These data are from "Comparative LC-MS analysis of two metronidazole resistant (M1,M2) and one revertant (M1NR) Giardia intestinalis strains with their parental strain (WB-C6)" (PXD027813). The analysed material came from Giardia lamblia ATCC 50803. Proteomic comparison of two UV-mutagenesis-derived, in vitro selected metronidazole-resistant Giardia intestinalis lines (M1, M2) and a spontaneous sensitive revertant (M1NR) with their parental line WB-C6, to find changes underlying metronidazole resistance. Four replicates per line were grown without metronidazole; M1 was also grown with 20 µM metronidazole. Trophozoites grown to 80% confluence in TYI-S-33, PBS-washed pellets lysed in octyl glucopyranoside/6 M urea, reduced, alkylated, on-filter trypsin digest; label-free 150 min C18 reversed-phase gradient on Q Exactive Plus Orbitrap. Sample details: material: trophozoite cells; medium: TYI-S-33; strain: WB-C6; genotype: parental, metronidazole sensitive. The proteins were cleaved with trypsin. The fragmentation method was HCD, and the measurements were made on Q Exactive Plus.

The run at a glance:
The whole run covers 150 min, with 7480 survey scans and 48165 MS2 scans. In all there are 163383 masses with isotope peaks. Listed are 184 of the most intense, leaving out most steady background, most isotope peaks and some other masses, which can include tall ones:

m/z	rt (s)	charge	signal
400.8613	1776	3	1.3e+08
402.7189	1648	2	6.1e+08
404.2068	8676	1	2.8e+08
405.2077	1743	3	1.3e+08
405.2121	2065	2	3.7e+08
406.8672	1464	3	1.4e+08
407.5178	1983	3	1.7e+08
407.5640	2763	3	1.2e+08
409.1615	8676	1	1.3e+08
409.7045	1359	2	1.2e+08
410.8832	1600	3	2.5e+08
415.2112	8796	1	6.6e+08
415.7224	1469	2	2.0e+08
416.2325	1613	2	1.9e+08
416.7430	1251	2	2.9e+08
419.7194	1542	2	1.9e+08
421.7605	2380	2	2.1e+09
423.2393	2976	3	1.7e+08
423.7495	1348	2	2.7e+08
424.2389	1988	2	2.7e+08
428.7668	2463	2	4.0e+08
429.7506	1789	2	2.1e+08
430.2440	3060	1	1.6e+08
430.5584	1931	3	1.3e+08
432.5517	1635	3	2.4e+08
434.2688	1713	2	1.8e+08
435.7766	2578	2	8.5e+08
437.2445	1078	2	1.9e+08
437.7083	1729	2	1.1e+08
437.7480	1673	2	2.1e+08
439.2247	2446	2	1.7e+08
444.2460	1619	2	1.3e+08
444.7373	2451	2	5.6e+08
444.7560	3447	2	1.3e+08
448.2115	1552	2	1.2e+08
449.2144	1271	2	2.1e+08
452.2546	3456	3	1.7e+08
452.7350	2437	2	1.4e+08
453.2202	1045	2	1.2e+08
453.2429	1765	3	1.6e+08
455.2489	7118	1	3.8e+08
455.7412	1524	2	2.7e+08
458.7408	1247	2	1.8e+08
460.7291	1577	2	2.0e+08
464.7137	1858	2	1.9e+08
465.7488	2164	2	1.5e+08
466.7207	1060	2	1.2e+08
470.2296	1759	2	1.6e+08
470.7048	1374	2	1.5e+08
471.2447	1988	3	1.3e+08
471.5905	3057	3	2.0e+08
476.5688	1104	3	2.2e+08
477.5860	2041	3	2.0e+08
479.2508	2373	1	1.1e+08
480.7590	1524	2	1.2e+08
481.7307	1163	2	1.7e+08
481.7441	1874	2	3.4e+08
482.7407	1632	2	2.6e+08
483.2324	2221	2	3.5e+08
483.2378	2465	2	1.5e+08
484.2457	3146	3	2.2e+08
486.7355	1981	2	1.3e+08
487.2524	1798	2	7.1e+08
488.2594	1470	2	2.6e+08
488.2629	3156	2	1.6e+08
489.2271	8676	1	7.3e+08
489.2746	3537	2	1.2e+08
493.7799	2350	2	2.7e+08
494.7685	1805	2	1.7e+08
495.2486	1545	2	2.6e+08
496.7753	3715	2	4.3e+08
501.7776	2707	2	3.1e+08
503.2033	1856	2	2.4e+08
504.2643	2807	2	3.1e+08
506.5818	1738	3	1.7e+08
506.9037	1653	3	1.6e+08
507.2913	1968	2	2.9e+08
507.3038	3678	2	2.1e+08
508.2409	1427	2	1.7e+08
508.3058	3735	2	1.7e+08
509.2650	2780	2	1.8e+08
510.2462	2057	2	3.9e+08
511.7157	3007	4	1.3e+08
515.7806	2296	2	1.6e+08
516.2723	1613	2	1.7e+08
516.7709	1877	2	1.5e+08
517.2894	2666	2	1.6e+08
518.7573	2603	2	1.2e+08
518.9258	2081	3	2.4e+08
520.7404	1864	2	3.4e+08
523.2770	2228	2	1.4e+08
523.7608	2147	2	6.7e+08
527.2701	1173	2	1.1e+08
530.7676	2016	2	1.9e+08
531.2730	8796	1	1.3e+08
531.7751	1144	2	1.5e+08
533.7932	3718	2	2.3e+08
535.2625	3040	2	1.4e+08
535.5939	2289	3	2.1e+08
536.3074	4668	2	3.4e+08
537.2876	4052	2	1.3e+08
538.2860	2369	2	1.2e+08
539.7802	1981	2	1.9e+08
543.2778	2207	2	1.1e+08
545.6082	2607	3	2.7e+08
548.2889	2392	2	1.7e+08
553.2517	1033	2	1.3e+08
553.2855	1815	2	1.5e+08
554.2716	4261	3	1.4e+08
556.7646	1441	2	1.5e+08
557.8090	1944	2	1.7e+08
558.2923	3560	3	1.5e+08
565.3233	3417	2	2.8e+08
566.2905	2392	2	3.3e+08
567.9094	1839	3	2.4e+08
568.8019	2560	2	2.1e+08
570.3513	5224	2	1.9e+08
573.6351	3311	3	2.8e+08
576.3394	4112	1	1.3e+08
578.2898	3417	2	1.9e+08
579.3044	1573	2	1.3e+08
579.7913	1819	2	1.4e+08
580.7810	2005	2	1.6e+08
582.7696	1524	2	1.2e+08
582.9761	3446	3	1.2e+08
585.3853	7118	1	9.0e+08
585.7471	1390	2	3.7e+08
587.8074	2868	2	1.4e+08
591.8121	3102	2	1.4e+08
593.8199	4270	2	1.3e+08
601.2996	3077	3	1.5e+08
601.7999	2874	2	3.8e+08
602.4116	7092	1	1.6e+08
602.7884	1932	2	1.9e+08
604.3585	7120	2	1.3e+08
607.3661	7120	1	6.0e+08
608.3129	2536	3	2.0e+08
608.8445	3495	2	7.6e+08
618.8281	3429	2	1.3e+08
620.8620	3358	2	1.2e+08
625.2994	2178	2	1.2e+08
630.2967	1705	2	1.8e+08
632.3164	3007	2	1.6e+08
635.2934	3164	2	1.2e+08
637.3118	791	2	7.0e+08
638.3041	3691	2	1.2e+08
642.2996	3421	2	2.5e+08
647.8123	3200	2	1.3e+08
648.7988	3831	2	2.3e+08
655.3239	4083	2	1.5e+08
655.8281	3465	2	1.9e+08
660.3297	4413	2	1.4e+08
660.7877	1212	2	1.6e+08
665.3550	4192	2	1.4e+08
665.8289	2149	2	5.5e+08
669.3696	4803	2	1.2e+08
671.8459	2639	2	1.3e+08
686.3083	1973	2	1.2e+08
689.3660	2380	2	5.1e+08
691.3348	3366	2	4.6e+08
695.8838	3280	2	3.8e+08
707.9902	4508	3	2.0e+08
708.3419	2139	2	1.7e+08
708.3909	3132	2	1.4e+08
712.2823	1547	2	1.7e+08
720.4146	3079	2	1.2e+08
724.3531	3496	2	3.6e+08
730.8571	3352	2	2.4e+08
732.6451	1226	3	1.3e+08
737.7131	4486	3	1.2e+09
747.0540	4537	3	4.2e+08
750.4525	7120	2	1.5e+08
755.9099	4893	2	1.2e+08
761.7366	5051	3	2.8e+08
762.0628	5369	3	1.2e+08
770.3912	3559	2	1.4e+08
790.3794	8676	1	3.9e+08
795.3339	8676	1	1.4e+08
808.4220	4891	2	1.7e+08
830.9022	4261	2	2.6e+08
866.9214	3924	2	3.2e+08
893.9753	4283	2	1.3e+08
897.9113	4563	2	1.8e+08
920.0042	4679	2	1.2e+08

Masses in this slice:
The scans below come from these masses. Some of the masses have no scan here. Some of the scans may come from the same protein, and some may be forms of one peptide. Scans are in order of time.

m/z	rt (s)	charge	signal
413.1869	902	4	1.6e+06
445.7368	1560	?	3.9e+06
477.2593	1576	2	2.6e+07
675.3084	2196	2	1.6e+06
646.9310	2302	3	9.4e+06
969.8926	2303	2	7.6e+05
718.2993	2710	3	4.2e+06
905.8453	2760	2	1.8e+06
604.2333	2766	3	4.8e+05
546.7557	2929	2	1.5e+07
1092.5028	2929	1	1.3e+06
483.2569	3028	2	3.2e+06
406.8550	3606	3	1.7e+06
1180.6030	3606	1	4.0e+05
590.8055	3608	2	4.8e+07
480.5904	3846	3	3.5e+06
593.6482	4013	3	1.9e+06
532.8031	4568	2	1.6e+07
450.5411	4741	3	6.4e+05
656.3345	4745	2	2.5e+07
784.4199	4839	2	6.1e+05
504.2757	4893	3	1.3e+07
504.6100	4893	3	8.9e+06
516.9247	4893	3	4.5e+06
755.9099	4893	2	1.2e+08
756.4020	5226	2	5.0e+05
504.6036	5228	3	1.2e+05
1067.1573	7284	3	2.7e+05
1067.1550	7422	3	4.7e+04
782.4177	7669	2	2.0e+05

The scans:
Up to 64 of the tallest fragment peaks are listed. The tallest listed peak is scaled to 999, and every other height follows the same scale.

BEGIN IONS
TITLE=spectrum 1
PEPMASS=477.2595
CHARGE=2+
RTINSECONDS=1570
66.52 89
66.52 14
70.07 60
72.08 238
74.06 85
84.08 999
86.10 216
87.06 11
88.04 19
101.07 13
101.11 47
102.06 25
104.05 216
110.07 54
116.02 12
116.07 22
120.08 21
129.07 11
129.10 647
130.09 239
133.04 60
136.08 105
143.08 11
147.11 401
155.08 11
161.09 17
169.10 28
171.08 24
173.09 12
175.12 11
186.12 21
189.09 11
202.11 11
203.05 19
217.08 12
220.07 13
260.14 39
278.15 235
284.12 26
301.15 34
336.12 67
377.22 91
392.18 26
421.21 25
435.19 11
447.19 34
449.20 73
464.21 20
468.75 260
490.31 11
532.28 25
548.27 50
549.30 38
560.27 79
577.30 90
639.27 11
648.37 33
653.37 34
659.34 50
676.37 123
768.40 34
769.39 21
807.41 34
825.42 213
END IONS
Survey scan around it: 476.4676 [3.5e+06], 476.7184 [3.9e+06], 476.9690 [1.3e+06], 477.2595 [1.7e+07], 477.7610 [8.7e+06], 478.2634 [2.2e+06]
Candidates, best first: {"KGDYIVMK": 0.99}
Source protein: Eukaryotic translation initiation factor 5A (GL50803_0014614, A8BZ89)
Annotated peaks: 72.08 is imm. V | 84.08 is imm. K-NH3 | 86.10 is imm. L/I | 88.04 is imm. D | 101.11 is a1 | 104.05 is imm. M | 129.10 is y1-H2O | 130.09 is y1-NH3 | 136.08 is imm. Y | 147.11 is y1 | 169.10 is b2-NH3 | 186.12 is b2 | 260.14 is y2-H2O | 278.15 is y2 | 284.12 is b3-NH3 | 301.15 is b3 | 336.12 is int. GDY | 377.22 is y3 | 392.18 is int. DYI | 447.19 is b4-NH3 | 449.20 is int. GDYI | 464.21 is b4 | 468.75 is prec-NH3 2+ | 490.31 is y4 | 549.30 is a5 | 560.27 is b5-NH3 | 577.30 is b5 | 648.37 is a6 | 653.37 is y5 | 659.34 is b6-NH3 | 676.37 is b6 | 768.40 is y6 | 807.41 is b7 | 825.42 is y7

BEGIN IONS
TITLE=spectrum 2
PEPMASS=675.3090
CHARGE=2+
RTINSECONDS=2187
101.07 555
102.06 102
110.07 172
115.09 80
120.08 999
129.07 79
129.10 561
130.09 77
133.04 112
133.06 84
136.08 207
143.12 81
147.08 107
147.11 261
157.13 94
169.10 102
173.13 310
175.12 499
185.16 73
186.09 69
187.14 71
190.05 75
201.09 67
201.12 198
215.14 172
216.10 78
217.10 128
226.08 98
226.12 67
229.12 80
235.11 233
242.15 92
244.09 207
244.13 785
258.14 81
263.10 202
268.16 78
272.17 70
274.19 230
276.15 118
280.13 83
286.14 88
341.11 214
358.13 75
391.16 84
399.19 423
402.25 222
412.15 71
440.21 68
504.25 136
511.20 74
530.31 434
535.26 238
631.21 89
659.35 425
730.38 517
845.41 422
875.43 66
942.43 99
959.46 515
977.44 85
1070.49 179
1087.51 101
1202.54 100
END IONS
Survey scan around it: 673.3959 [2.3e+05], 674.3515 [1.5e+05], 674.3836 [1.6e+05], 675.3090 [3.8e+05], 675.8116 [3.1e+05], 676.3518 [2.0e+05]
Candidates, best first: {"FDQNDAEQQVR": 0.99}
Source protein: Eukaryotic translation initiation factor 5A (GL50803_0014614, A8BZ89)
Annotated peaks: 101.07 is imm. Q | 102.06 is imm. E | 120.08 is imm. F | 175.12 is y1 | 201.09 is int. AE | 216.10 is int. DQ-CO | 235.11 is a2 | 244.09 is int. DQ | 263.10 is b2 | 274.19 is y2 | 358.13 is int. DQN | 391.16 is b3 | 402.25 is y3 | 530.31 is y4 | 535.26 is y9-H2O 2+ | 659.35 is y5 | 730.38 is y6 | 845.41 is y7 | 942.43 is y8-NH3 | 959.46 is y8 | 1070.49 is y9-NH3 | 1087.51 is y9 | 1202.54 is y10

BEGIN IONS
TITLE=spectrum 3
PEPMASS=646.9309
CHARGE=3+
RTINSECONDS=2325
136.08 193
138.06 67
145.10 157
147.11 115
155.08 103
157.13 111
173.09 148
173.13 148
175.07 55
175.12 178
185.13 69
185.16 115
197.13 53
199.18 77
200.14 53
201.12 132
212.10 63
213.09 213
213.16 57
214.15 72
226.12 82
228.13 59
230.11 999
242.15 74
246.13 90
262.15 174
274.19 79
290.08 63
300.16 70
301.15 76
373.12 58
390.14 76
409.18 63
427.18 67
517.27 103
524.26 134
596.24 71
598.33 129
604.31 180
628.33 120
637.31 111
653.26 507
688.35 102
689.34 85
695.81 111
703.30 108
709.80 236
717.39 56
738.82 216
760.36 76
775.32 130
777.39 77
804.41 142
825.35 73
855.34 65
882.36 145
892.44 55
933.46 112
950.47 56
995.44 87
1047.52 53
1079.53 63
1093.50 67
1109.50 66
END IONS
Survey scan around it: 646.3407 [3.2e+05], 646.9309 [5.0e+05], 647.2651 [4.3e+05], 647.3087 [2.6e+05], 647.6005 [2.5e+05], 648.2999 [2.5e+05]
Candidates, best first: {"KYEDSC[Carbamidomethyl]PSSHNIMC[Carbamidomethyl]PN": 0.90}
Source protein: Eukaryotic translation initiation factor 5A (GL50803_0014614, A8BZ89)
Annotated peaks: 136.08 is imm. Y | 212.10 is y2-H2O | 213.09 is y2-NH3 | 230.11 is y2 | 373.12 is y3-NH3 | 390.14 is y3 | 596.24 is b10 2+ | 653.26 is b11 2+ | 709.80 is b12 2+ | 775.32 is b13 2+ | 855.34 is b14 2+

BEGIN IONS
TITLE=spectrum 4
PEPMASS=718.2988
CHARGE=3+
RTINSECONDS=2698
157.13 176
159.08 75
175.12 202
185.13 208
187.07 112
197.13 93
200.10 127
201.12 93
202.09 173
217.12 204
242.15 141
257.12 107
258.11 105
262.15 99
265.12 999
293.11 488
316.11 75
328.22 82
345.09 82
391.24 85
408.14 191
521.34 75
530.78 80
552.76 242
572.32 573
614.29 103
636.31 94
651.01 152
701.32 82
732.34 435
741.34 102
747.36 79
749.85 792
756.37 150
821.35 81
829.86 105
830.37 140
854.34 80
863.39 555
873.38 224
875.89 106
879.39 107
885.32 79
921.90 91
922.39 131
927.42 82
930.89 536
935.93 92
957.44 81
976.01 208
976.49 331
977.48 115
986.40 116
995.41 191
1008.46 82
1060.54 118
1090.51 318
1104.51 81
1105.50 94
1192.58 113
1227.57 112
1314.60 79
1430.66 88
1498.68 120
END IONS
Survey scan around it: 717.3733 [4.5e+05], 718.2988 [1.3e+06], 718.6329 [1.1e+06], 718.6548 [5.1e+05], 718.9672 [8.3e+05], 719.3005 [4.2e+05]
Candidates, best first: {"YEDSC[Carbamidomethyl]PSSHNIMC[Carbamidomethyl]PNVSR": 0.99}
Source protein: Eukaryotic translation initiation factor 5A (GL50803_0014614, A8BZ89)
Annotated peaks: 175.12 is y1 | 262.15 is y2 | 265.12 is a2 | 293.11 is b2 | 408.14 is b3 | 572.32 is y5 | 614.29 is y10 2+ | 636.31 is int. PSSHNI | 701.32 is y12 2+ | 732.34 is y6 | 741.34 is y13-NH3 2+ | 749.85 is y13 2+ | 821.35 is y14-NH3 2+ | 829.86 is y14 2+ | 830.37 is y14 2+ iso1 | 863.39 is y7 | 873.38 is y15 2+ | 930.89 is y16 2+ | 986.40 is y17-H2O 2+ | 995.41 is y17 2+ | 1090.51 is y9 | 1227.57 is y10 | 1314.60 is y11 | 1498.68 is y13

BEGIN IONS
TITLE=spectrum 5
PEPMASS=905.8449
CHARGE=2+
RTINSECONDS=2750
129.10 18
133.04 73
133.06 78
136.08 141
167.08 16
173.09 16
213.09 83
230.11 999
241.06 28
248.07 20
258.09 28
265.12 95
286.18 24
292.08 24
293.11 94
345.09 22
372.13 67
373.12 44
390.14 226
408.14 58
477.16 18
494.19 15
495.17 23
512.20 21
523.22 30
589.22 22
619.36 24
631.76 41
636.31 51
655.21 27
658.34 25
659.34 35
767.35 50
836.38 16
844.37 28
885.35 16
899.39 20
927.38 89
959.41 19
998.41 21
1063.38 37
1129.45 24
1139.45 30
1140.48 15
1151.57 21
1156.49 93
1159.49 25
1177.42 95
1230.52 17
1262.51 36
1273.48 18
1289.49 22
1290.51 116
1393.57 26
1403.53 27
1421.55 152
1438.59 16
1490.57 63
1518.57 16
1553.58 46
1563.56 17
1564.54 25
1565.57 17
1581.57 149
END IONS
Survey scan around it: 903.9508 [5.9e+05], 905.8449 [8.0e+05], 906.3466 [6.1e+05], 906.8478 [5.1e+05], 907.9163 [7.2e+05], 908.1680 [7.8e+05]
Against scan 3, the neutral mass is about 128.10 Da lighter. The peaks in common include scan 3's y2 and y3. Shifted by that mass, divided by the ion's charge: scan 3's b11 2+ to 589.22 (b10 2+ here).
Candidates, best first: {"YEDSC[Carbamidomethyl]PSSHNIMC[Carbamidomethyl]PN": 0.99}
Source protein: Eukaryotic translation initiation factor 5A (GL50803_0014614, A8BZ89)
Annotated peaks: 133.04 is imm. C(cam) | 133.06 is y1 | 136.08 is imm. Y | 213.09 is y2-NH3 | 230.11 is y2 | 248.07 is int. SC[Carbamidomethyl] | 258.09 is int. C[Carbamidomethyl]P | 265.12 is a2 | 292.08 is int. MC[Carbamidomethyl] | 293.11 is b2 | 372.13 is y3-H2O | 373.12 is y3-NH3 | 390.14 is y3 | 408.14 is b3 | 477.16 is b4-H2O | 495.17 is b4 | 523.22 is int. PSSHN | 589.22 is b10 2+ | 636.31 is int. PSSHNI | 655.21 is b5 | 1063.38 is b9 | 1139.45 is y10-NH3 | 1156.49 is y10 | 1177.42 is b10 | 1262.51 is a11 | 1273.48 is b11-NH3 | 1290.51 is b11 | 1421.55 is b12 | 1518.57 is y13 | 1553.58 is a13 | 1563.56 is b13-H2O | 1564.54 is b13-NH3 | 1581.57 is b13

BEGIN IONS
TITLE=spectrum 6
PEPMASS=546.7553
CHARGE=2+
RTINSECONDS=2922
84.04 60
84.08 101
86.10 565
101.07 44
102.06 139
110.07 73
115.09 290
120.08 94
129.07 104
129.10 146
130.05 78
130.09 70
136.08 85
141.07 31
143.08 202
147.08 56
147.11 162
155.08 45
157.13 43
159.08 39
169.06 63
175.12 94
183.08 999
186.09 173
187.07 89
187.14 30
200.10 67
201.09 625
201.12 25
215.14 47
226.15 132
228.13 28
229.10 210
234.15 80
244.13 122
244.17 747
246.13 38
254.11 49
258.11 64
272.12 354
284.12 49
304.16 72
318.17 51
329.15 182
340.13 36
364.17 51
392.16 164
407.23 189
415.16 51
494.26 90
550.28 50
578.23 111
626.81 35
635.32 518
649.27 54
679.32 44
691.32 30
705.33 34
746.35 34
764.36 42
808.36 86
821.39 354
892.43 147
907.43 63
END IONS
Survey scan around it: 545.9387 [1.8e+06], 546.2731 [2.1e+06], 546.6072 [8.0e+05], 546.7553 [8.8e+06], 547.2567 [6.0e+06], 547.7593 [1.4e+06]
Candidates, best first: {"[Acetyl]-SAAGEPMYPK": 0.99}
Source protein: Eukaryotic translation initiation factor 5A (GL50803_0014614, A8BZ89)
Annotated peaks: 84.04 is imm. E-H2O | 84.08 is imm. K-NH3 | 101.07 is int. AG-CO | 102.06 is a1 | 115.09 is int. AA-CO | 129.07 is int. AG | 129.10 is y1-H2O | 130.05 is b1 | 130.09 is y1-NH3 | 136.08 is imm. Y | 143.08 is int. AA | 147.11 is y1 | 159.08 is int. GE-CO | 169.06 is int. GE-H2O | 183.08 is b2-H2O | 187.07 is int. GE | 200.10 is int. AAG | 201.09 is b2 | 226.15 is y2-H2O | 229.10 is int. PM | 244.13 is a3 | 244.17 is y2 | 254.11 is b3-H2O | 258.11 is int. AGE | 272.12 is b3 | 284.12 is int. GEP | 318.17 is y5 2+ | 329.15 is b4 | 392.16 is int. PMY | 407.23 is y3 | 415.16 is int. GEPM | 635.32 is y5 | 764.36 is y6 | 821.39 is y7 | 892.43 is y8

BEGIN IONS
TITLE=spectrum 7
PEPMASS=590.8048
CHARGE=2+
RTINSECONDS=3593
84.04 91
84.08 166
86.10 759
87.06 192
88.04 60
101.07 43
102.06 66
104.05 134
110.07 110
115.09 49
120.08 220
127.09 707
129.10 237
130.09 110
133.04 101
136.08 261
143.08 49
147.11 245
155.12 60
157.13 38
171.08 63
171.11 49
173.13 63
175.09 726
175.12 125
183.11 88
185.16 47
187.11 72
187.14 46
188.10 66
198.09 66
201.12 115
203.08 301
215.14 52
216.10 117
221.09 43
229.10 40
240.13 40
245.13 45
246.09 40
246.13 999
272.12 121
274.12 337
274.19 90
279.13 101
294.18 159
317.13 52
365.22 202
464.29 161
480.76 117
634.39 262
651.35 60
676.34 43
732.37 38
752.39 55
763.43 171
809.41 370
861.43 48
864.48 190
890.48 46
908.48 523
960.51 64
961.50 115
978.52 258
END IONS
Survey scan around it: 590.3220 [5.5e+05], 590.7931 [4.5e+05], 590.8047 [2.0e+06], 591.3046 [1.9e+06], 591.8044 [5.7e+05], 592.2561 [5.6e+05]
Candidates, best first: {"AMNTEGIVAFK": 0.99}
Source protein: Eukaryotic translation initiation factor 5A (GL50803_0014614, A8BZ89)
Annotated peaks: 84.04 is imm. E-H2O | 84.08 is imm. K-NH3 | 86.10 is imm. L/I | 87.06 is imm. N | 102.06 is imm. E | 104.05 is imm. M | 120.08 is imm. F | 129.10 is y1-H2O | 130.09 is y1-NH3 | 147.11 is y1 | 171.11 is int. GI | 175.09 is a2 | 188.10 is int. NT-CO | 198.09 is int. NT-H2O | 203.08 is b2 | 216.10 is int. NT | 246.09 is int. MN | 294.18 is y2 | 317.13 is b3 | 365.22 is y3 | 464.29 is y4 | 480.76 is y9-H2O 2+ | 634.39 is y6 | 763.43 is y7 | 864.48 is y8 | 960.51 is y9-H2O | 961.50 is y9-NH3 | 978.52 is y9

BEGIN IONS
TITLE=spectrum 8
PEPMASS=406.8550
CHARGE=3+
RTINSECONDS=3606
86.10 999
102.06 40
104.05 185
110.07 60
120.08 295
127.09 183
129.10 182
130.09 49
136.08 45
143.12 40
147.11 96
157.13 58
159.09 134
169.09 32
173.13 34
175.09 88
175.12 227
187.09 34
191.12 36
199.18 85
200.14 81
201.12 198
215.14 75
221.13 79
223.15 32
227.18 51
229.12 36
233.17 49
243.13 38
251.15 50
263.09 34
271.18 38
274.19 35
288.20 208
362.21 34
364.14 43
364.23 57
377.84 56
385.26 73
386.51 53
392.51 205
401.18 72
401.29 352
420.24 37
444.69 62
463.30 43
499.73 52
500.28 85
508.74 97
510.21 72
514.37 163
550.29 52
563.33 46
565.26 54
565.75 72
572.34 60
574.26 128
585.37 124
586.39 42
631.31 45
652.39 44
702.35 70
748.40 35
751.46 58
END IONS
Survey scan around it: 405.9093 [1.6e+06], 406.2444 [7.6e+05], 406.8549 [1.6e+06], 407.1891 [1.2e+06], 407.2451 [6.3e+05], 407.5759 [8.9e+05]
Candidates, best first: not identified

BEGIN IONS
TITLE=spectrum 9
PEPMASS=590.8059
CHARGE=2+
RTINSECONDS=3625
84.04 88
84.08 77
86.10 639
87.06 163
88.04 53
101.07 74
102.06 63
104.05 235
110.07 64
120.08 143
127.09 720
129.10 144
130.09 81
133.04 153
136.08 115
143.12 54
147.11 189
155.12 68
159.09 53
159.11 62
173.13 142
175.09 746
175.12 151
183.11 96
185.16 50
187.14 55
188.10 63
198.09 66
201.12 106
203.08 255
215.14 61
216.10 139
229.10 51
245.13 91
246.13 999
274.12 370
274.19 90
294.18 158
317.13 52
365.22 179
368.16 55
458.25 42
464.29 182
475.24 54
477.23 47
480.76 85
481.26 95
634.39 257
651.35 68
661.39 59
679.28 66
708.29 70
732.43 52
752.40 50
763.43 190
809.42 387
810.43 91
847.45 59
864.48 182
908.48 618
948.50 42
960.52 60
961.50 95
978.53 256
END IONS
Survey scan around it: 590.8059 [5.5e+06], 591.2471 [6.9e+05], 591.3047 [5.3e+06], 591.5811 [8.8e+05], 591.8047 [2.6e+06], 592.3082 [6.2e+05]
Same precursor as scan 7. Shared peaks include that scan's y1, y2, y3, y4, y6, y7, y8 and y9.
Candidates, best first: {"AMNTEGIVAFK": 0.99}
Source protein: Eukaryotic translation initiation factor 5A (GL50803_0014614, A8BZ89)
Annotated peaks: 84.04 is imm. E-H2O | 84.08 is imm. K-NH3 | 86.10 is imm. L/I | 87.06 is imm. N | 102.06 is imm. E | 104.05 is imm. M | 120.08 is imm. F | 129.10 is y1-H2O | 130.09 is y1-NH3 | 147.11 is y1 | 175.09 is a2 | 188.10 is int. NT-CO | 198.09 is int. NT-H2O | 203.08 is b2 | 216.10 is int. NT | 294.18 is y2 | 317.13 is b3 | 365.22 is y3 | 464.29 is y4 | 480.76 is y9-H2O 2+ | 481.26 is y9-NH3 2+ | 634.39 is y6 | 763.43 is y7 | 847.45 is y8-NH3 | 864.48 is y8 | 960.52 is y9-H2O | 961.50 is y9-NH3 | 978.53 is y9

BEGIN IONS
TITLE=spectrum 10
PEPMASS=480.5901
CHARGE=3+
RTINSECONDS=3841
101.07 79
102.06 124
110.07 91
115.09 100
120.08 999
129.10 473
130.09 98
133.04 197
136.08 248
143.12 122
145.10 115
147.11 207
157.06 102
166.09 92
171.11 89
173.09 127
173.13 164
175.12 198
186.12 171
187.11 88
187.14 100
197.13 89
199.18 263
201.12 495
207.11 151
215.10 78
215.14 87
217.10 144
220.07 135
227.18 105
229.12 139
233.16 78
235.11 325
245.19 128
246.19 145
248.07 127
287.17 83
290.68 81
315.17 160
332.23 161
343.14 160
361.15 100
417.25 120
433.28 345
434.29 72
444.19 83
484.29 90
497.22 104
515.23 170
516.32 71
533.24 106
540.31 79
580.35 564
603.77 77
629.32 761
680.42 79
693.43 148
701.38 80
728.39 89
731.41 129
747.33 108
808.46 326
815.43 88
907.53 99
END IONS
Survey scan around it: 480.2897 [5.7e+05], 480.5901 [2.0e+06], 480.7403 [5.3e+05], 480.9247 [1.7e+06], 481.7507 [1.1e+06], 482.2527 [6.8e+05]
Candidates, best first: {"C[Carbamidomethyl]SITAVDIFTGKK": 0.99}
Source protein: Eukaryotic translation initiation factor 5A (GL50803_0014614, A8BZ89)
Annotated peaks: 120.08 is imm. F | 129.10 is y1-H2O | 130.09 is y1-NH3 | 133.04 is a1 | 147.11 is y1 | 220.07 is a2 | 248.07 is b2 | 287.17 is int. TGK | 290.68 is y5 2+ | 332.23 is y3 | 343.14 is b3-H2O | 361.15 is b3 | 433.28 is y4 | 444.19 is b4-H2O | 515.23 is b5-H2O | 533.24 is b5 | 540.31 is y10 2+ | 580.35 is y5 | 693.43 is y6 | 747.33 is b7 | 808.46 is y7 | 907.53 is y8

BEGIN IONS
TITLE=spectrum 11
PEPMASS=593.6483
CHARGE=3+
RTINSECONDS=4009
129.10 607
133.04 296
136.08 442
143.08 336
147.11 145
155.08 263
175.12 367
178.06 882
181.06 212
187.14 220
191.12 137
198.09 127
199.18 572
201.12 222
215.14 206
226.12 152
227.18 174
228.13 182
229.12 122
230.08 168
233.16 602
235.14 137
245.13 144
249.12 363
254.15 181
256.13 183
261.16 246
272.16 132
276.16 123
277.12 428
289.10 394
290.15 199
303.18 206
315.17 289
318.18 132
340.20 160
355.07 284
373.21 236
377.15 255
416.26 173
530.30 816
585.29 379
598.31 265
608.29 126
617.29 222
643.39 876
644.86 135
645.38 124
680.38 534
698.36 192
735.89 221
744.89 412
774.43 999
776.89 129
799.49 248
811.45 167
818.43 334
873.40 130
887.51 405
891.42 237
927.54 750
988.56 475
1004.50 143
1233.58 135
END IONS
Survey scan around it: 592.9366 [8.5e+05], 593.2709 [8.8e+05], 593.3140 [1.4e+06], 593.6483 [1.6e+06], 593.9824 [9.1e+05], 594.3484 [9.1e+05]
Candidates, best first: {"AAFEAGDKTIMINIQR via the M+1 peak": 0.99}
Source protein: Eukaryotic translation initiation factor 5A (GL50803_0014614, A8BZ89)
Annotated peaks: 143.08 is b2 | 175.12 is y1 | 290.15 is b3 | 303.18 is y2 | 416.26 is y3 | 530.30 is y4 | 643.39 is y5 | 680.38 is y12 2+ | 735.89 is y13-H2O 2+ | 744.89 is y13 2+ | 774.43 is y6 | 818.43 is y14 2+ | 873.40 is b9-H2O | 887.51 is y7 | 891.42 is b9 | 988.56 is y8 | 1004.50 is b10

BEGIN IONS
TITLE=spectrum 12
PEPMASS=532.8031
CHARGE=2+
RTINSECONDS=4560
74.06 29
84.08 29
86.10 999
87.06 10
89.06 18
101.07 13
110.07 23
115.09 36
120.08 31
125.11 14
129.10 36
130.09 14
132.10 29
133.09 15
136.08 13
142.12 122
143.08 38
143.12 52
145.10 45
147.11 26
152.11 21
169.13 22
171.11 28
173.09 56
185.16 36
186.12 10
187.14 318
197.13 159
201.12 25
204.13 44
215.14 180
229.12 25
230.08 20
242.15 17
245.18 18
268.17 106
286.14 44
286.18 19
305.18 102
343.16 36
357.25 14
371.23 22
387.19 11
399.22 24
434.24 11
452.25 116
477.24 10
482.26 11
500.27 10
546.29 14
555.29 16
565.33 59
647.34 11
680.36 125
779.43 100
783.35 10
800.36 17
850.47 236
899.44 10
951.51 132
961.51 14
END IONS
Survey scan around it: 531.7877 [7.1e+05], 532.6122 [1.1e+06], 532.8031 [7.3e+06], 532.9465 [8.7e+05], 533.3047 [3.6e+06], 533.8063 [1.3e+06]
Candidates, best first: {"ITAVDIFTGK": 0.99}
Source protein: Eukaryotic translation initiation factor 5A (GL50803_0014614, A8BZ89)
Annotated peaks: 74.06 is imm. T | 84.08 is imm. K-NH3 | 86.10 is imm. L/I | 120.08 is imm. F | 129.10 is y1-H2O | 130.09 is y1-NH3 | 143.12 is int. AV-CO | 145.10 is int. TA-CO | 147.11 is y1 | 171.11 is int. AV | 173.09 is int. TA | 186.12 is y2-H2O | 187.14 is a2 | 197.13 is b2-H2O | 201.12 is int. DI-CO | 204.13 is y2 | 215.14 is b2 | 229.12 is int. DI | 268.17 is b3-H2O | 286.14 is int. AVD | 286.18 is b3 | 305.18 is y3 | 387.19 is int. TAVD | 399.22 is int. AVDI | 434.24 is y4-H2O | 452.25 is y4 | 477.24 is int. DIFT | 482.26 is b5-H2O | 500.27 is b5 | 565.33 is y5 | 680.36 is y6 | 779.43 is y7 | 850.47 is y8 | 951.51 is y9

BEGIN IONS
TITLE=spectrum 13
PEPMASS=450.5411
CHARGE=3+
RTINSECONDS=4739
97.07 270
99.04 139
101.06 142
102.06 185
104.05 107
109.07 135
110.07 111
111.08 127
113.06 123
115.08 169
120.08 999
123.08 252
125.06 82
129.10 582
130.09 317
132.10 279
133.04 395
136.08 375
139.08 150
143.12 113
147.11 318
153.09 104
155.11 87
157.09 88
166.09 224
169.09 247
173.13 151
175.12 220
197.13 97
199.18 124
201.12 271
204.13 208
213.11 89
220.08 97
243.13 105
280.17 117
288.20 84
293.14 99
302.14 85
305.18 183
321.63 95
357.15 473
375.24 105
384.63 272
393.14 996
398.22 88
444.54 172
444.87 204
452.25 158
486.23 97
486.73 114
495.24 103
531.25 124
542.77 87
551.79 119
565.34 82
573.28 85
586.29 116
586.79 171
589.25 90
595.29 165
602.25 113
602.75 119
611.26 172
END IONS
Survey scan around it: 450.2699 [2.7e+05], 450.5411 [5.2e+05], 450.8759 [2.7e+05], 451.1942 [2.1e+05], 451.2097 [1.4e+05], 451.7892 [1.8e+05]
Compared with scan 12, the neutral mass is about 285.01 Da heavier. Shared peaks include that scan's y1, y2, y3, y4 and y5.
Candidates, best first: {"C[Carbamidomethyl]SITAVDIFTGK plus a calcium ion in place of two protons (+37.947 Da), site not determined": 0.90}
Source protein: Eukaryotic translation initiation factor 5A (GL50803_0014614, A8BZ89)
Annotated peaks: 120.08 is imm. F | 129.10 is y1-H2O | 130.09 is y1-NH3 | 133.04 is a1 | 147.11 is y1 | 153.09 is y3 2+ | 204.13 is y2 | 220.08 is a2 | 305.18 is y3 | 444.54 is prec-H2O 3+ | 444.87 is prec-NH3 3+ | 452.25 is y4 | 486.23 is y9-H2O 2+ | 486.73 is y9-NH3 2+ | 495.24 is y9 2+ | 542.77 is y10-H2O 2+ | 551.79 is y10 2+ | 565.34 is y5 | 586.29 is y11-H2O 2+ | 586.79 is y11-NH3 2+ | 595.29 is y11 2+

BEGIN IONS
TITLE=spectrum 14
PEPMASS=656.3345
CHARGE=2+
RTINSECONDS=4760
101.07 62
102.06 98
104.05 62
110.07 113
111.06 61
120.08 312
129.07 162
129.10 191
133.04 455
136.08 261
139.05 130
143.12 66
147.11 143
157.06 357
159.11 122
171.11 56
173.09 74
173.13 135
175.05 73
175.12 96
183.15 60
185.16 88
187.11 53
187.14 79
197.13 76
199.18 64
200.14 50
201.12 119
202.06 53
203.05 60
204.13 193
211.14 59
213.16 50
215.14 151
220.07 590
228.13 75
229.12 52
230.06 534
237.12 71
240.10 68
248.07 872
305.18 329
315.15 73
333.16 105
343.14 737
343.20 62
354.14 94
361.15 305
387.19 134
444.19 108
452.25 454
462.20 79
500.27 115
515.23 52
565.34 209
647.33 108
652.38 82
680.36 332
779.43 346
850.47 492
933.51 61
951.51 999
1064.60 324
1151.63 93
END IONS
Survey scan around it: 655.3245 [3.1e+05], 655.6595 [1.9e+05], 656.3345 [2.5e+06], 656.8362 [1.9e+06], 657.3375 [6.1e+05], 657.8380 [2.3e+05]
Relative to scan 13, the neutral mass is about 37.95 Da lighter. Shared peaks include that scan's y1, y2, y3, y4 and y5.
Candidates, best first: {"C[Carbamidomethyl]SITAVDIFTGK": 0.99}
Source protein: Eukaryotic translation initiation factor 5A (GL50803_0014614, A8BZ89)
Annotated peaks: 120.08 is imm. F | 129.10 is y1-H2O | 133.04 is a1 | 143.12 is int. AV-CO | 147.11 is y1 | 171.11 is int. AV | 173.09 is int. TA | 173.13 is int. SI-CO | 187.11 is y2-NH3 | 187.14 is int. IT-CO | 197.13 is int. IT-H2O | 201.12 is int. SI | 204.13 is y2 | 215.14 is int. IT | 220.07 is a2 | 229.12 is int. DI | 230.06 is b2-H2O | 248.07 is b2 | 305.18 is y3 | 333.16 is a3 | 343.14 is b3-H2O | 361.15 is b3 | 387.19 is int. TAVD | 444.19 is b4-H2O | 452.25 is y4 | 462.20 is b4 | 515.23 is b5-H2O | 565.34 is y5 | 647.33 is prec-H2O 2+ | 680.36 is y6 | 779.43 is y7 | 850.47 is y8 | 933.51 is y9-H2O | 951.51 is y9 | 1064.60 is y10 | 1151.63 is y11

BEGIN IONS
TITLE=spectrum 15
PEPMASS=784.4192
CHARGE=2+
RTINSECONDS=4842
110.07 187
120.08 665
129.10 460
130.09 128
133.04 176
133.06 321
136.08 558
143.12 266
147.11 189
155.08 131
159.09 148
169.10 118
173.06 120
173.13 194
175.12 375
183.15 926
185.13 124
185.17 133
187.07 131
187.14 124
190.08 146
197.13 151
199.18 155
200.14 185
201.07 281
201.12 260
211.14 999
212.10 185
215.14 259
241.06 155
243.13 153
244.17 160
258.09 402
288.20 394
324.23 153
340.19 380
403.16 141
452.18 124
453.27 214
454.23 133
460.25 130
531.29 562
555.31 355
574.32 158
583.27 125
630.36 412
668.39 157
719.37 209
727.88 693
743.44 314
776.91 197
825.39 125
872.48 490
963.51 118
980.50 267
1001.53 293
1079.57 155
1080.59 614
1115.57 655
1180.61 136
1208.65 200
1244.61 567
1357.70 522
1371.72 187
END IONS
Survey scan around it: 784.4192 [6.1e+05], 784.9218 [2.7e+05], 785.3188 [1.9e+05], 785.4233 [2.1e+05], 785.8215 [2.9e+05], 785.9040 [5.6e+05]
Candidates, best first: {"LPLENEELVAD[Carbamidomethyl]LR": 0.90}
Source protein: Eukaryotic translation initiation factor 5A (GL50803_0014614, A8BZ89)
Annotated peaks: 175.12 is y1 | 183.15 is a2 | 211.14 is b2 | 215.14 is int. LE-CO | 243.13 is int. LE | 288.20 is y2 | 324.23 is b3 | 340.19 is int. PLE | 453.27 is b4 | 454.23 is int. PLEN | 460.25 is y3 | 531.29 is y4 | 583.27 is int. PLENE | 630.36 is y5 | 719.37 is y12-NH3 2+ | 727.88 is y12 2+ | 743.44 is y6 | 825.39 is b7 | 872.48 is y7 | 1001.53 is y8 | 1115.57 is y9 | 1244.61 is y10 | 1357.70 is y11

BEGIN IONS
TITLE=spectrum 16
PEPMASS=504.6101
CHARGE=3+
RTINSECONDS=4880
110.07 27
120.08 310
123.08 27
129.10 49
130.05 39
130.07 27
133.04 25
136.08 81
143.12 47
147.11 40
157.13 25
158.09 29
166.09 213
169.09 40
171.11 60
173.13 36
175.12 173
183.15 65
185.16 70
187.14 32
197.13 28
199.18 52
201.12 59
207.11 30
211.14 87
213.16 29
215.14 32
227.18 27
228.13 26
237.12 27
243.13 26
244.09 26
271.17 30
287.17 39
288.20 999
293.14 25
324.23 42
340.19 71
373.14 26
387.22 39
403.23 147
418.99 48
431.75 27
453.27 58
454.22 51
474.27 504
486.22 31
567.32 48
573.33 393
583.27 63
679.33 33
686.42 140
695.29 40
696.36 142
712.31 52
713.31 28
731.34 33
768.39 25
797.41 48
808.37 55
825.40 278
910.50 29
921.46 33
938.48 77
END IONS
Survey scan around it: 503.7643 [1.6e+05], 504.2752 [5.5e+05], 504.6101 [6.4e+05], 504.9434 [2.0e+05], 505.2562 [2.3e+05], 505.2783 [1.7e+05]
Candidates, best first: {"LPLENEELVADLR via the M+1 peak": 0.99}
Source protein: Eukaryotic translation initiation factor 5A (GL50803_0014614, A8BZ89)
Annotated peaks: 143.12 is int. VA-CO | 158.09 is y1-NH3 | 171.11 is int. VA | 175.12 is y1 | 183.15 is a2 | 185.16 is int. LV-CO | 211.14 is b2 | 213.16 is int. LV | 215.14 is int. LE-CO | 243.13 is int. LE | 244.09 is int. EN | 271.17 is y2-NH3 | 287.17 is y5 2+ | 288.20 is y2 | 324.23 is b3 | 340.19 is int. PLE | 373.14 is int. ENE | 403.23 is y3 | 453.27 is b4 | 474.27 is y4 | 486.22 is int. LENE | 567.32 is b5 | 573.33 is y5 | 583.27 is int. PLENE | 679.33 is b6-NH3 | 686.42 is y6 | 696.36 is b6 | 712.31 is int. PLENEE | 808.37 is b7-NH3 | 825.40 is b7 | 921.46 is b8-NH3 | 938.48 is b8

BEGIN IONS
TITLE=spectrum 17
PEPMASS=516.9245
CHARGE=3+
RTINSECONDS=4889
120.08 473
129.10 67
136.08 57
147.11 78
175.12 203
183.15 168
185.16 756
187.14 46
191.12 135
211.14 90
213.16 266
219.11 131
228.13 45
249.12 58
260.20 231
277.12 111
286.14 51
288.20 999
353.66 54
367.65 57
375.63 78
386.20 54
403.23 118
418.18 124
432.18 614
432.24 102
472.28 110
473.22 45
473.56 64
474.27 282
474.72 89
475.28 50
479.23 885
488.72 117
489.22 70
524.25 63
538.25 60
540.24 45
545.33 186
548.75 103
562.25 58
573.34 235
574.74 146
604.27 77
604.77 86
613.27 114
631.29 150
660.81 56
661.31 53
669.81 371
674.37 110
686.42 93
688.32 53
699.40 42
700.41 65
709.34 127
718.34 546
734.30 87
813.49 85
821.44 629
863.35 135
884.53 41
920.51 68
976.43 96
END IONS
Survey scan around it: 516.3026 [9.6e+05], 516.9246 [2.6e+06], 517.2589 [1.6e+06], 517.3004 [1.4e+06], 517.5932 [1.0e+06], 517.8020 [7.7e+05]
Against scan 15, this peptide measures about 19.07 Da lighter. Recurring here: scan 15's b2, y1 and y2. Shifted by that mass, divided by the ion's charge: scan 15's y12 2+ to 718.34.
Candidates, best first: {"LPLENEELVADLR with a calcium ion in place of two protons (+37.947 Da); the site is not settled": 0.90}
Source protein: Eukaryotic translation initiation factor 5A (GL50803_0014614, A8BZ89)
Annotated peaks: 175.12 is y1 | 183.15 is a2 | 211.14 is b2 | 286.14 is int. VAD | 288.20 is y2 | 386.20 is y3-NH3 | 403.23 is y3 | 474.27 is y4 | 479.23 is y12 3+ | 540.24 is y9-NH3 2+ | 548.75 is y9 2+ | 573.34 is y5 | 604.27 is y10-H2O 2+ | 604.77 is y10-H2O 2+ iso1 | 613.27 is y10 2+ | 660.81 is y11-H2O 2+ | 661.31 is y11-NH3 2+ | 669.81 is y11 2+ | 686.42 is y6 | 709.34 is y12-H2O 2+ | 718.34 is y12 2+ | 734.30 is b6 | 863.35 is b7 | 976.43 is b8

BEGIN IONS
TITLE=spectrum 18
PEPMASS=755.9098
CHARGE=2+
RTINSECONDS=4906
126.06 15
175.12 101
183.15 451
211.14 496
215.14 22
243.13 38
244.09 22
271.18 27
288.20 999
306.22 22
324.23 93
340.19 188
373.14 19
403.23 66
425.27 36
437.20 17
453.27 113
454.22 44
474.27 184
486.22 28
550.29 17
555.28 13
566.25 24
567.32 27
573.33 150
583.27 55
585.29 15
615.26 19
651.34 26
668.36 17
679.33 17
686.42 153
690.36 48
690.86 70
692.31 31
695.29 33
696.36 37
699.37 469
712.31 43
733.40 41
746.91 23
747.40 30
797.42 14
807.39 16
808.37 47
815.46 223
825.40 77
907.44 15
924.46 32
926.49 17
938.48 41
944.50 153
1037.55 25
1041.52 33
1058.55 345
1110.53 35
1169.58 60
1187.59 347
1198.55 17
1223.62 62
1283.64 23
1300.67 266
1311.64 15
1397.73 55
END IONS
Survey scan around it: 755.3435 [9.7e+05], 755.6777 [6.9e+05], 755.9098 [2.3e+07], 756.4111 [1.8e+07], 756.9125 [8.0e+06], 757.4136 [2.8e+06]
Compared with scan 15, this peptide measures about 57.02 Da lighter. Recurring here: scan 15's b2, b3, b4, b7, y1 and y2. Shifted by that mass: that scan's y3 to 403.23, y4 to 474.27, y5 to 573.33, y6 to 686.42, y7 to 815.46.
Candidates, best first: {"LPLENEELVADLR": 0.99}
Source protein: Eukaryotic translation initiation factor 5A (GL50803_0014614, A8BZ89)
Annotated peaks: 175.12 is y1 | 183.15 is a2 | 211.14 is b2 | 215.14 is int. LE-CO | 243.13 is int. LE | 244.09 is int. EN | 271.18 is y2-NH3 | 288.20 is y2 | 306.22 is b3-H2O | 324.23 is b3 | 340.19 is int. PLE | 373.14 is int. ENE | 403.23 is y3 | 425.27 is a4 | 453.27 is b4 | 474.27 is y4 | 486.22 is int. LENE | 550.29 is b5-NH3 | 567.32 is b5 | 573.33 is y5 | 583.27 is int. PLENE | 585.29 is y10-H2O 2+ | 679.33 is b6-NH3 | 686.42 is y6 | 690.36 is y12-H2O 2+ | 690.86 is y12-NH3 2+ | 699.37 is y12 2+ | 712.31 is int. PLENEE | 746.91 is prec-H2O 2+ | 747.40 is prec-NH3 2+ | 807.39 is b7-H2O | 808.37 is b7-NH3 | 815.46 is y7 | 825.40 is b7 | 926.49 is y8-H2O | 938.48 is b8 | 944.50 is y8 | 1037.55 is b9 | 1041.52 is y9-NH3 | 1058.55 is y9 | 1169.58 is y10-H2O | 1187.59 is y10 | 1223.62 is b11 | 1283.64 is y11-NH3 | 1300.67 is y11 | 1397.73 is y12

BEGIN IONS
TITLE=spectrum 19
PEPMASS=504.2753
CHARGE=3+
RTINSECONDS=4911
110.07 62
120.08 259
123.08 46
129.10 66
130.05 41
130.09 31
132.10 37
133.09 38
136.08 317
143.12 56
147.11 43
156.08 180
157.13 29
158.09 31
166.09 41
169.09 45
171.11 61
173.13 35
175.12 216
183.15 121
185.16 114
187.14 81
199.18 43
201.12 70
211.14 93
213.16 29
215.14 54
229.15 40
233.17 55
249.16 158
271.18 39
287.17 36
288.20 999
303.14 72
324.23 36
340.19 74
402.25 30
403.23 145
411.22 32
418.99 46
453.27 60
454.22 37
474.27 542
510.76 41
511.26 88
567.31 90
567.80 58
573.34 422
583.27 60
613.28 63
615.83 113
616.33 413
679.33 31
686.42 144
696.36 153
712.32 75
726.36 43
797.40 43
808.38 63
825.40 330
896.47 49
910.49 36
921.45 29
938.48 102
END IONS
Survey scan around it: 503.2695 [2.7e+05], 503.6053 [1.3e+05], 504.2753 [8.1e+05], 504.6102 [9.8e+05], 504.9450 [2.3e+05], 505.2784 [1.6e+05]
The same neutral mass as scan 18, in a different charge state and at about the same time. Shared peaks include scan 18's b7, b8, y1, y2, y3, y4, y5 and y6.
Candidates, best first: {"LPLENEELVADLR": 0.99}
Source protein: Eukaryotic translation initiation factor 5A (GL50803_0014614, A8BZ89)
Annotated peaks: 143.12 is int. VA-CO | 158.09 is y1-NH3 | 171.11 is int. VA | 175.12 is y1 | 183.15 is a2 | 185.16 is int. LV-CO | 211.14 is b2 | 213.16 is int. LV | 271.18 is y2-NH3 | 287.17 is y5 2+ | 288.20 is y2 | 324.23 is b3 | 340.19 is int. PLE | 403.23 is y3 | 453.27 is b4 | 474.27 is y4 | 567.31 is b5 | 573.34 is y5 | 583.27 is int. PLENE | 679.33 is b6-NH3 | 686.42 is y6 | 696.36 is b6 | 712.32 is int. PLENEE | 797.40 is a7 | 808.38 is b7-NH3 | 825.40 is b7 | 910.49 is a8 | 921.45 is b8-NH3 | 938.48 is b8

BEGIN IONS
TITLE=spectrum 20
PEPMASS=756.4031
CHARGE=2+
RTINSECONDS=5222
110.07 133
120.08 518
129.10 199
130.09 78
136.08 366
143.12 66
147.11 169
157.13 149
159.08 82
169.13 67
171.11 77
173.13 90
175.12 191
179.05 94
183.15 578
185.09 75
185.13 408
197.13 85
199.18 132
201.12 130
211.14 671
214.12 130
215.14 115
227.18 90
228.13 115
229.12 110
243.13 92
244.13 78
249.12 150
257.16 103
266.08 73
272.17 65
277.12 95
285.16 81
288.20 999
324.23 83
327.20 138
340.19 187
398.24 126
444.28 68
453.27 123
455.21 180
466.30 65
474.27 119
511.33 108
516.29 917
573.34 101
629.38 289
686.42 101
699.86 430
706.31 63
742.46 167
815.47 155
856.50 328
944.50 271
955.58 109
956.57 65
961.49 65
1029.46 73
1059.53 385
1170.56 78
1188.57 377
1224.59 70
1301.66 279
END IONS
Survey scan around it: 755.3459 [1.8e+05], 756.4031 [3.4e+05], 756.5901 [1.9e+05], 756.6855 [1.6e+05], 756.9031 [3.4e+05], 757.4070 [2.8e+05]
Against scan 18, this peptide measures about 0.99 Da heavier. Shared peaks include that scan's b4, y1, y2, y4, y5, y6, y7 and y8. Moved by the same mass, divided by the ion's charge: scan 18's b11 to 1224.59, y9 to 1059.53, y10 to 1188.57, y11 to 1301.66, y12 2+ to 699.86.
Candidates, best first: {"LPLEN[Deamidated]EELVADLR": 0.99}
Source protein: Eukaryotic translation initiation factor 5A (GL50803_0014614, A8BZ89)
Annotated peaks: 143.12 is int. VA-CO | 171.11 is int. VA | 175.12 is y1 | 183.15 is a2 | 201.12 is int. DL-CO | 211.14 is b2 | 215.14 is int. LE-CO | 229.12 is int. DL | 243.13 is int. LE | 288.20 is y2 | 324.23 is b3 | 340.19 is int. PLE | 453.27 is b4 | 455.21 is int. PLEN[Deamidated] | 474.27 is y4 | 573.34 is y5 | 686.42 is y6 | 699.86 is y12 2+ | 815.47 is y7 | 944.50 is y8 | 1059.53 is y9 | 1170.56 is y10-H2O | 1188.57 is y10 | 1224.59 is b11 | 1301.66 is y11

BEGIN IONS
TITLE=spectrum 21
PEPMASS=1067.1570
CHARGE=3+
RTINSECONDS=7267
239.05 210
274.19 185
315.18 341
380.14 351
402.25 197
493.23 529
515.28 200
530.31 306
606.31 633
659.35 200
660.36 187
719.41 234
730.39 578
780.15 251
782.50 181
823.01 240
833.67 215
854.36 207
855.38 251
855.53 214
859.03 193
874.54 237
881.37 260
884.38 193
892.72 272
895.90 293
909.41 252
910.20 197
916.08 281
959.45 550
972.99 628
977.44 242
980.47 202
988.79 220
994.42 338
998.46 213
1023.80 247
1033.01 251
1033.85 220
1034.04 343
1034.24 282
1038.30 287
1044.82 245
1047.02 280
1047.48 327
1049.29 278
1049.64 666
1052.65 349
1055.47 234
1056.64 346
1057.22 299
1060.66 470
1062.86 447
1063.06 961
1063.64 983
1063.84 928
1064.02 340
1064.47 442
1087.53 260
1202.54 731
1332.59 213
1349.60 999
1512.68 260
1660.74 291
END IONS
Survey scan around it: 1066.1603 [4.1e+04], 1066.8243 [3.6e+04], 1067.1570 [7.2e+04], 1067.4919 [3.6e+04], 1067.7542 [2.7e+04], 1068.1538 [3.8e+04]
Candidates, best first: {"TDYLLINIDDEYAFYFDQNDAEQQVR via the M+1 peak": 0.99}
Source protein: Eukaryotic translation initiation factor 5A (GL50803_0014614, A8BZ89)
Annotated peaks: 274.19 is y2 | 380.14 is b3 | 402.25 is y3 | 493.23 is b4 | 530.31 is y4 | 606.31 is b5 | 659.35 is y5 | 719.41 is b6 | 730.39 is y6 | 959.45 is y8 | 1087.53 is y9 | 1202.54 is y10 | 1332.59 is y11-NH3 | 1349.60 is y11 | 1512.68 is y12

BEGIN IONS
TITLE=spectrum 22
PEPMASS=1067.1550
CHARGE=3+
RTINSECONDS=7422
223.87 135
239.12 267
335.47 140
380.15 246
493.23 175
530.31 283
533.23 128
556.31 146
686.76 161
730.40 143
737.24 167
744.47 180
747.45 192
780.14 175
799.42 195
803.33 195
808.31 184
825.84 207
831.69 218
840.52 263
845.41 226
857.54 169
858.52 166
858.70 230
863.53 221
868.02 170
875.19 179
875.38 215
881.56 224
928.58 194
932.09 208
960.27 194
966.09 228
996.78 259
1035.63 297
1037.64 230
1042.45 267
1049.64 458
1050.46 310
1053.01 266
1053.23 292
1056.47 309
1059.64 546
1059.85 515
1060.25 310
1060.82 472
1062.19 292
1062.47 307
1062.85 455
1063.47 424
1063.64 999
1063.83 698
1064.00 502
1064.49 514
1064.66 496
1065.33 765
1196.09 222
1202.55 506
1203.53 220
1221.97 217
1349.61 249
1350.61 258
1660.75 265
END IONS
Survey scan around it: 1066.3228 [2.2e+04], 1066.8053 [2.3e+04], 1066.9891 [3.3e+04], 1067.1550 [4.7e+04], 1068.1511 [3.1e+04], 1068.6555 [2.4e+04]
Candidates, best first: {"TDYLLINIDDEYAFYFDQNDAEQQVR via the M+1 peak": 0.85, "anything else": 0.15}
Source protein: Eukaryotic translation initiation factor 5A (GL50803_0014614, A8BZ89)
Annotated peaks: 380.15 is b3 | 493.23 is b4 | 530.31 is y4 | 730.40 is y6 | 845.41 is y7 | 1060.82 is prec-H2O 3+ | 1202.55 is y10 | 1349.61 is y11 | 1350.61 is y11 iso1

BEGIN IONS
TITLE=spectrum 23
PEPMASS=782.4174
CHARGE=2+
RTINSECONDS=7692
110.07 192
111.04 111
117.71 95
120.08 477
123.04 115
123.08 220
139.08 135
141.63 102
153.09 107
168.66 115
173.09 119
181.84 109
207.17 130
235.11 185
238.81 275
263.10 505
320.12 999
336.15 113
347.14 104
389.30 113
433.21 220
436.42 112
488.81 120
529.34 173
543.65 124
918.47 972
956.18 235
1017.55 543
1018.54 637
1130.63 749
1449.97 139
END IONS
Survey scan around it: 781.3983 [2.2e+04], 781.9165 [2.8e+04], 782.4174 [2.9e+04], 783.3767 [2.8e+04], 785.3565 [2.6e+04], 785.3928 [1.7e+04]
Candidates, best first: no peptide assigned

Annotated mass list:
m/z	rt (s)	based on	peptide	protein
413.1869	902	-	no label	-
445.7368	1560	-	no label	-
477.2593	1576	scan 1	KGDYIVMK	Eukaryotic translation initiation factor 5A (A8BZ89)
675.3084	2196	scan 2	FDQNDAEQQVR	Eukaryotic translation initiation factor 5A (A8BZ89)
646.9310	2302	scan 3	KYEDSC[Carbamidomethyl]PSSHNIMC[Carbamidomethyl]PN	Eukaryotic translation initiation factor 5A (A8BZ89)
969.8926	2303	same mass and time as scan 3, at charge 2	KYEDSC[Carbamidomethyl]PSSHNIMC[Carbamidomethyl]PN	Eukaryotic translation initiation factor 5A (A8BZ89)
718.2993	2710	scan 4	YEDSC[Carbamidomethyl]PSSHNIMC[Carbamidomethyl]PNVSR	Eukaryotic translation initiation factor 5A (A8BZ89)
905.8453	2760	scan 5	YEDSC[Carbamidomethyl]PSSHNIMC[Carbamidomethyl]PN	Eukaryotic translation initiation factor 5A (A8BZ89)
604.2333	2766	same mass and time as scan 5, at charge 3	YEDSC[Carbamidomethyl]PSSHNIMC[Carbamidomethyl]PN	Eukaryotic translation initiation factor 5A (A8BZ89)
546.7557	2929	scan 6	[Acetyl]-SAAGEPMYPK	Eukaryotic translation initiation factor 5A (A8BZ89)
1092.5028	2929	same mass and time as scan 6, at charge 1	[Acetyl]-SAAGEPMYPK	Eukaryotic translation initiation factor 5A (A8BZ89)
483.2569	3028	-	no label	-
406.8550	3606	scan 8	no label	-
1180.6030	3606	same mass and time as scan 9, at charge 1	AMNTEGIVAFK	Eukaryotic translation initiation factor 5A (A8BZ89)
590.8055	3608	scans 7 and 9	AMNTEGIVAFK	Eukaryotic translation initiation factor 5A (A8BZ89)
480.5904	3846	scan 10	C[Carbamidomethyl]SITAVDIFTGKK	Eukaryotic translation initiation factor 5A (A8BZ89)
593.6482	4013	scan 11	AAFEAGDKTIMINIQR via the M+1 peak	Eukaryotic translation initiation factor 5A (A8BZ89)
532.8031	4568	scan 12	ITAVDIFTGK	Eukaryotic translation initiation factor 5A (A8BZ89)
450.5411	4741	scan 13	C[Carbamidomethyl]SITAVDIFTGK and a calcium ion in place of two protons (+37.947 Da), position not fixed by the fragments	Eukaryotic translation initiation factor 5A (A8BZ89)
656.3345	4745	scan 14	C[Carbamidomethyl]SITAVDIFTGK	Eukaryotic translation initiation factor 5A (A8BZ89)
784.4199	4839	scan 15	LPLENEELVAD[Carbamidomethyl]LR	Eukaryotic translation initiation factor 5A (A8BZ89)
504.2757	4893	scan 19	LPLENEELVADLR	Eukaryotic translation initiation factor 5A (A8BZ89)
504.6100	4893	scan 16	LPLENEELVADLR via the M+1 peak	Eukaryotic translation initiation factor 5A (A8BZ89)
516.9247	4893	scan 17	LPLENEELVADLR, carrying a calcium ion in place of two protons (+37.947 Da) at an undetermined site	Eukaryotic translation initiation factor 5A (A8BZ89)
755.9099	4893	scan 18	LPLENEELVADLR	Eukaryotic translation initiation factor 5A (A8BZ89)
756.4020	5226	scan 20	LPLEN[Deamidated]EELVADLR	Eukaryotic translation initiation factor 5A (A8BZ89)
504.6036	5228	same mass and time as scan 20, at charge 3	LPLEN[Deamidated]EELVADLR	Eukaryotic translation initiation factor 5A (A8BZ89)
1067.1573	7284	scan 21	TDYLLINIDDEYAFYFDQNDAEQQVR via the M+1 peak	Eukaryotic translation initiation factor 5A (A8BZ89)
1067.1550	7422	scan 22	TDYLLINIDDEYAFYFDQNDAEQQVR via the M+1 peak	Eukaryotic translation initiation factor 5A (A8BZ89)
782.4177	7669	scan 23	no label	-

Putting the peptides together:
- Scans 1, 2, 3, 4, 5, 6, 7, 9, 10, 11, 12, 13, 14, 15, 16, 17, 18, 19, 20, 21 and 22: 13 peptides of Eukaryotic translation initiation factor 5A (GL50803_0014614, A8BZ89). These scans cover residues 2-11, 18-25 and 48-144 of its 149 residues.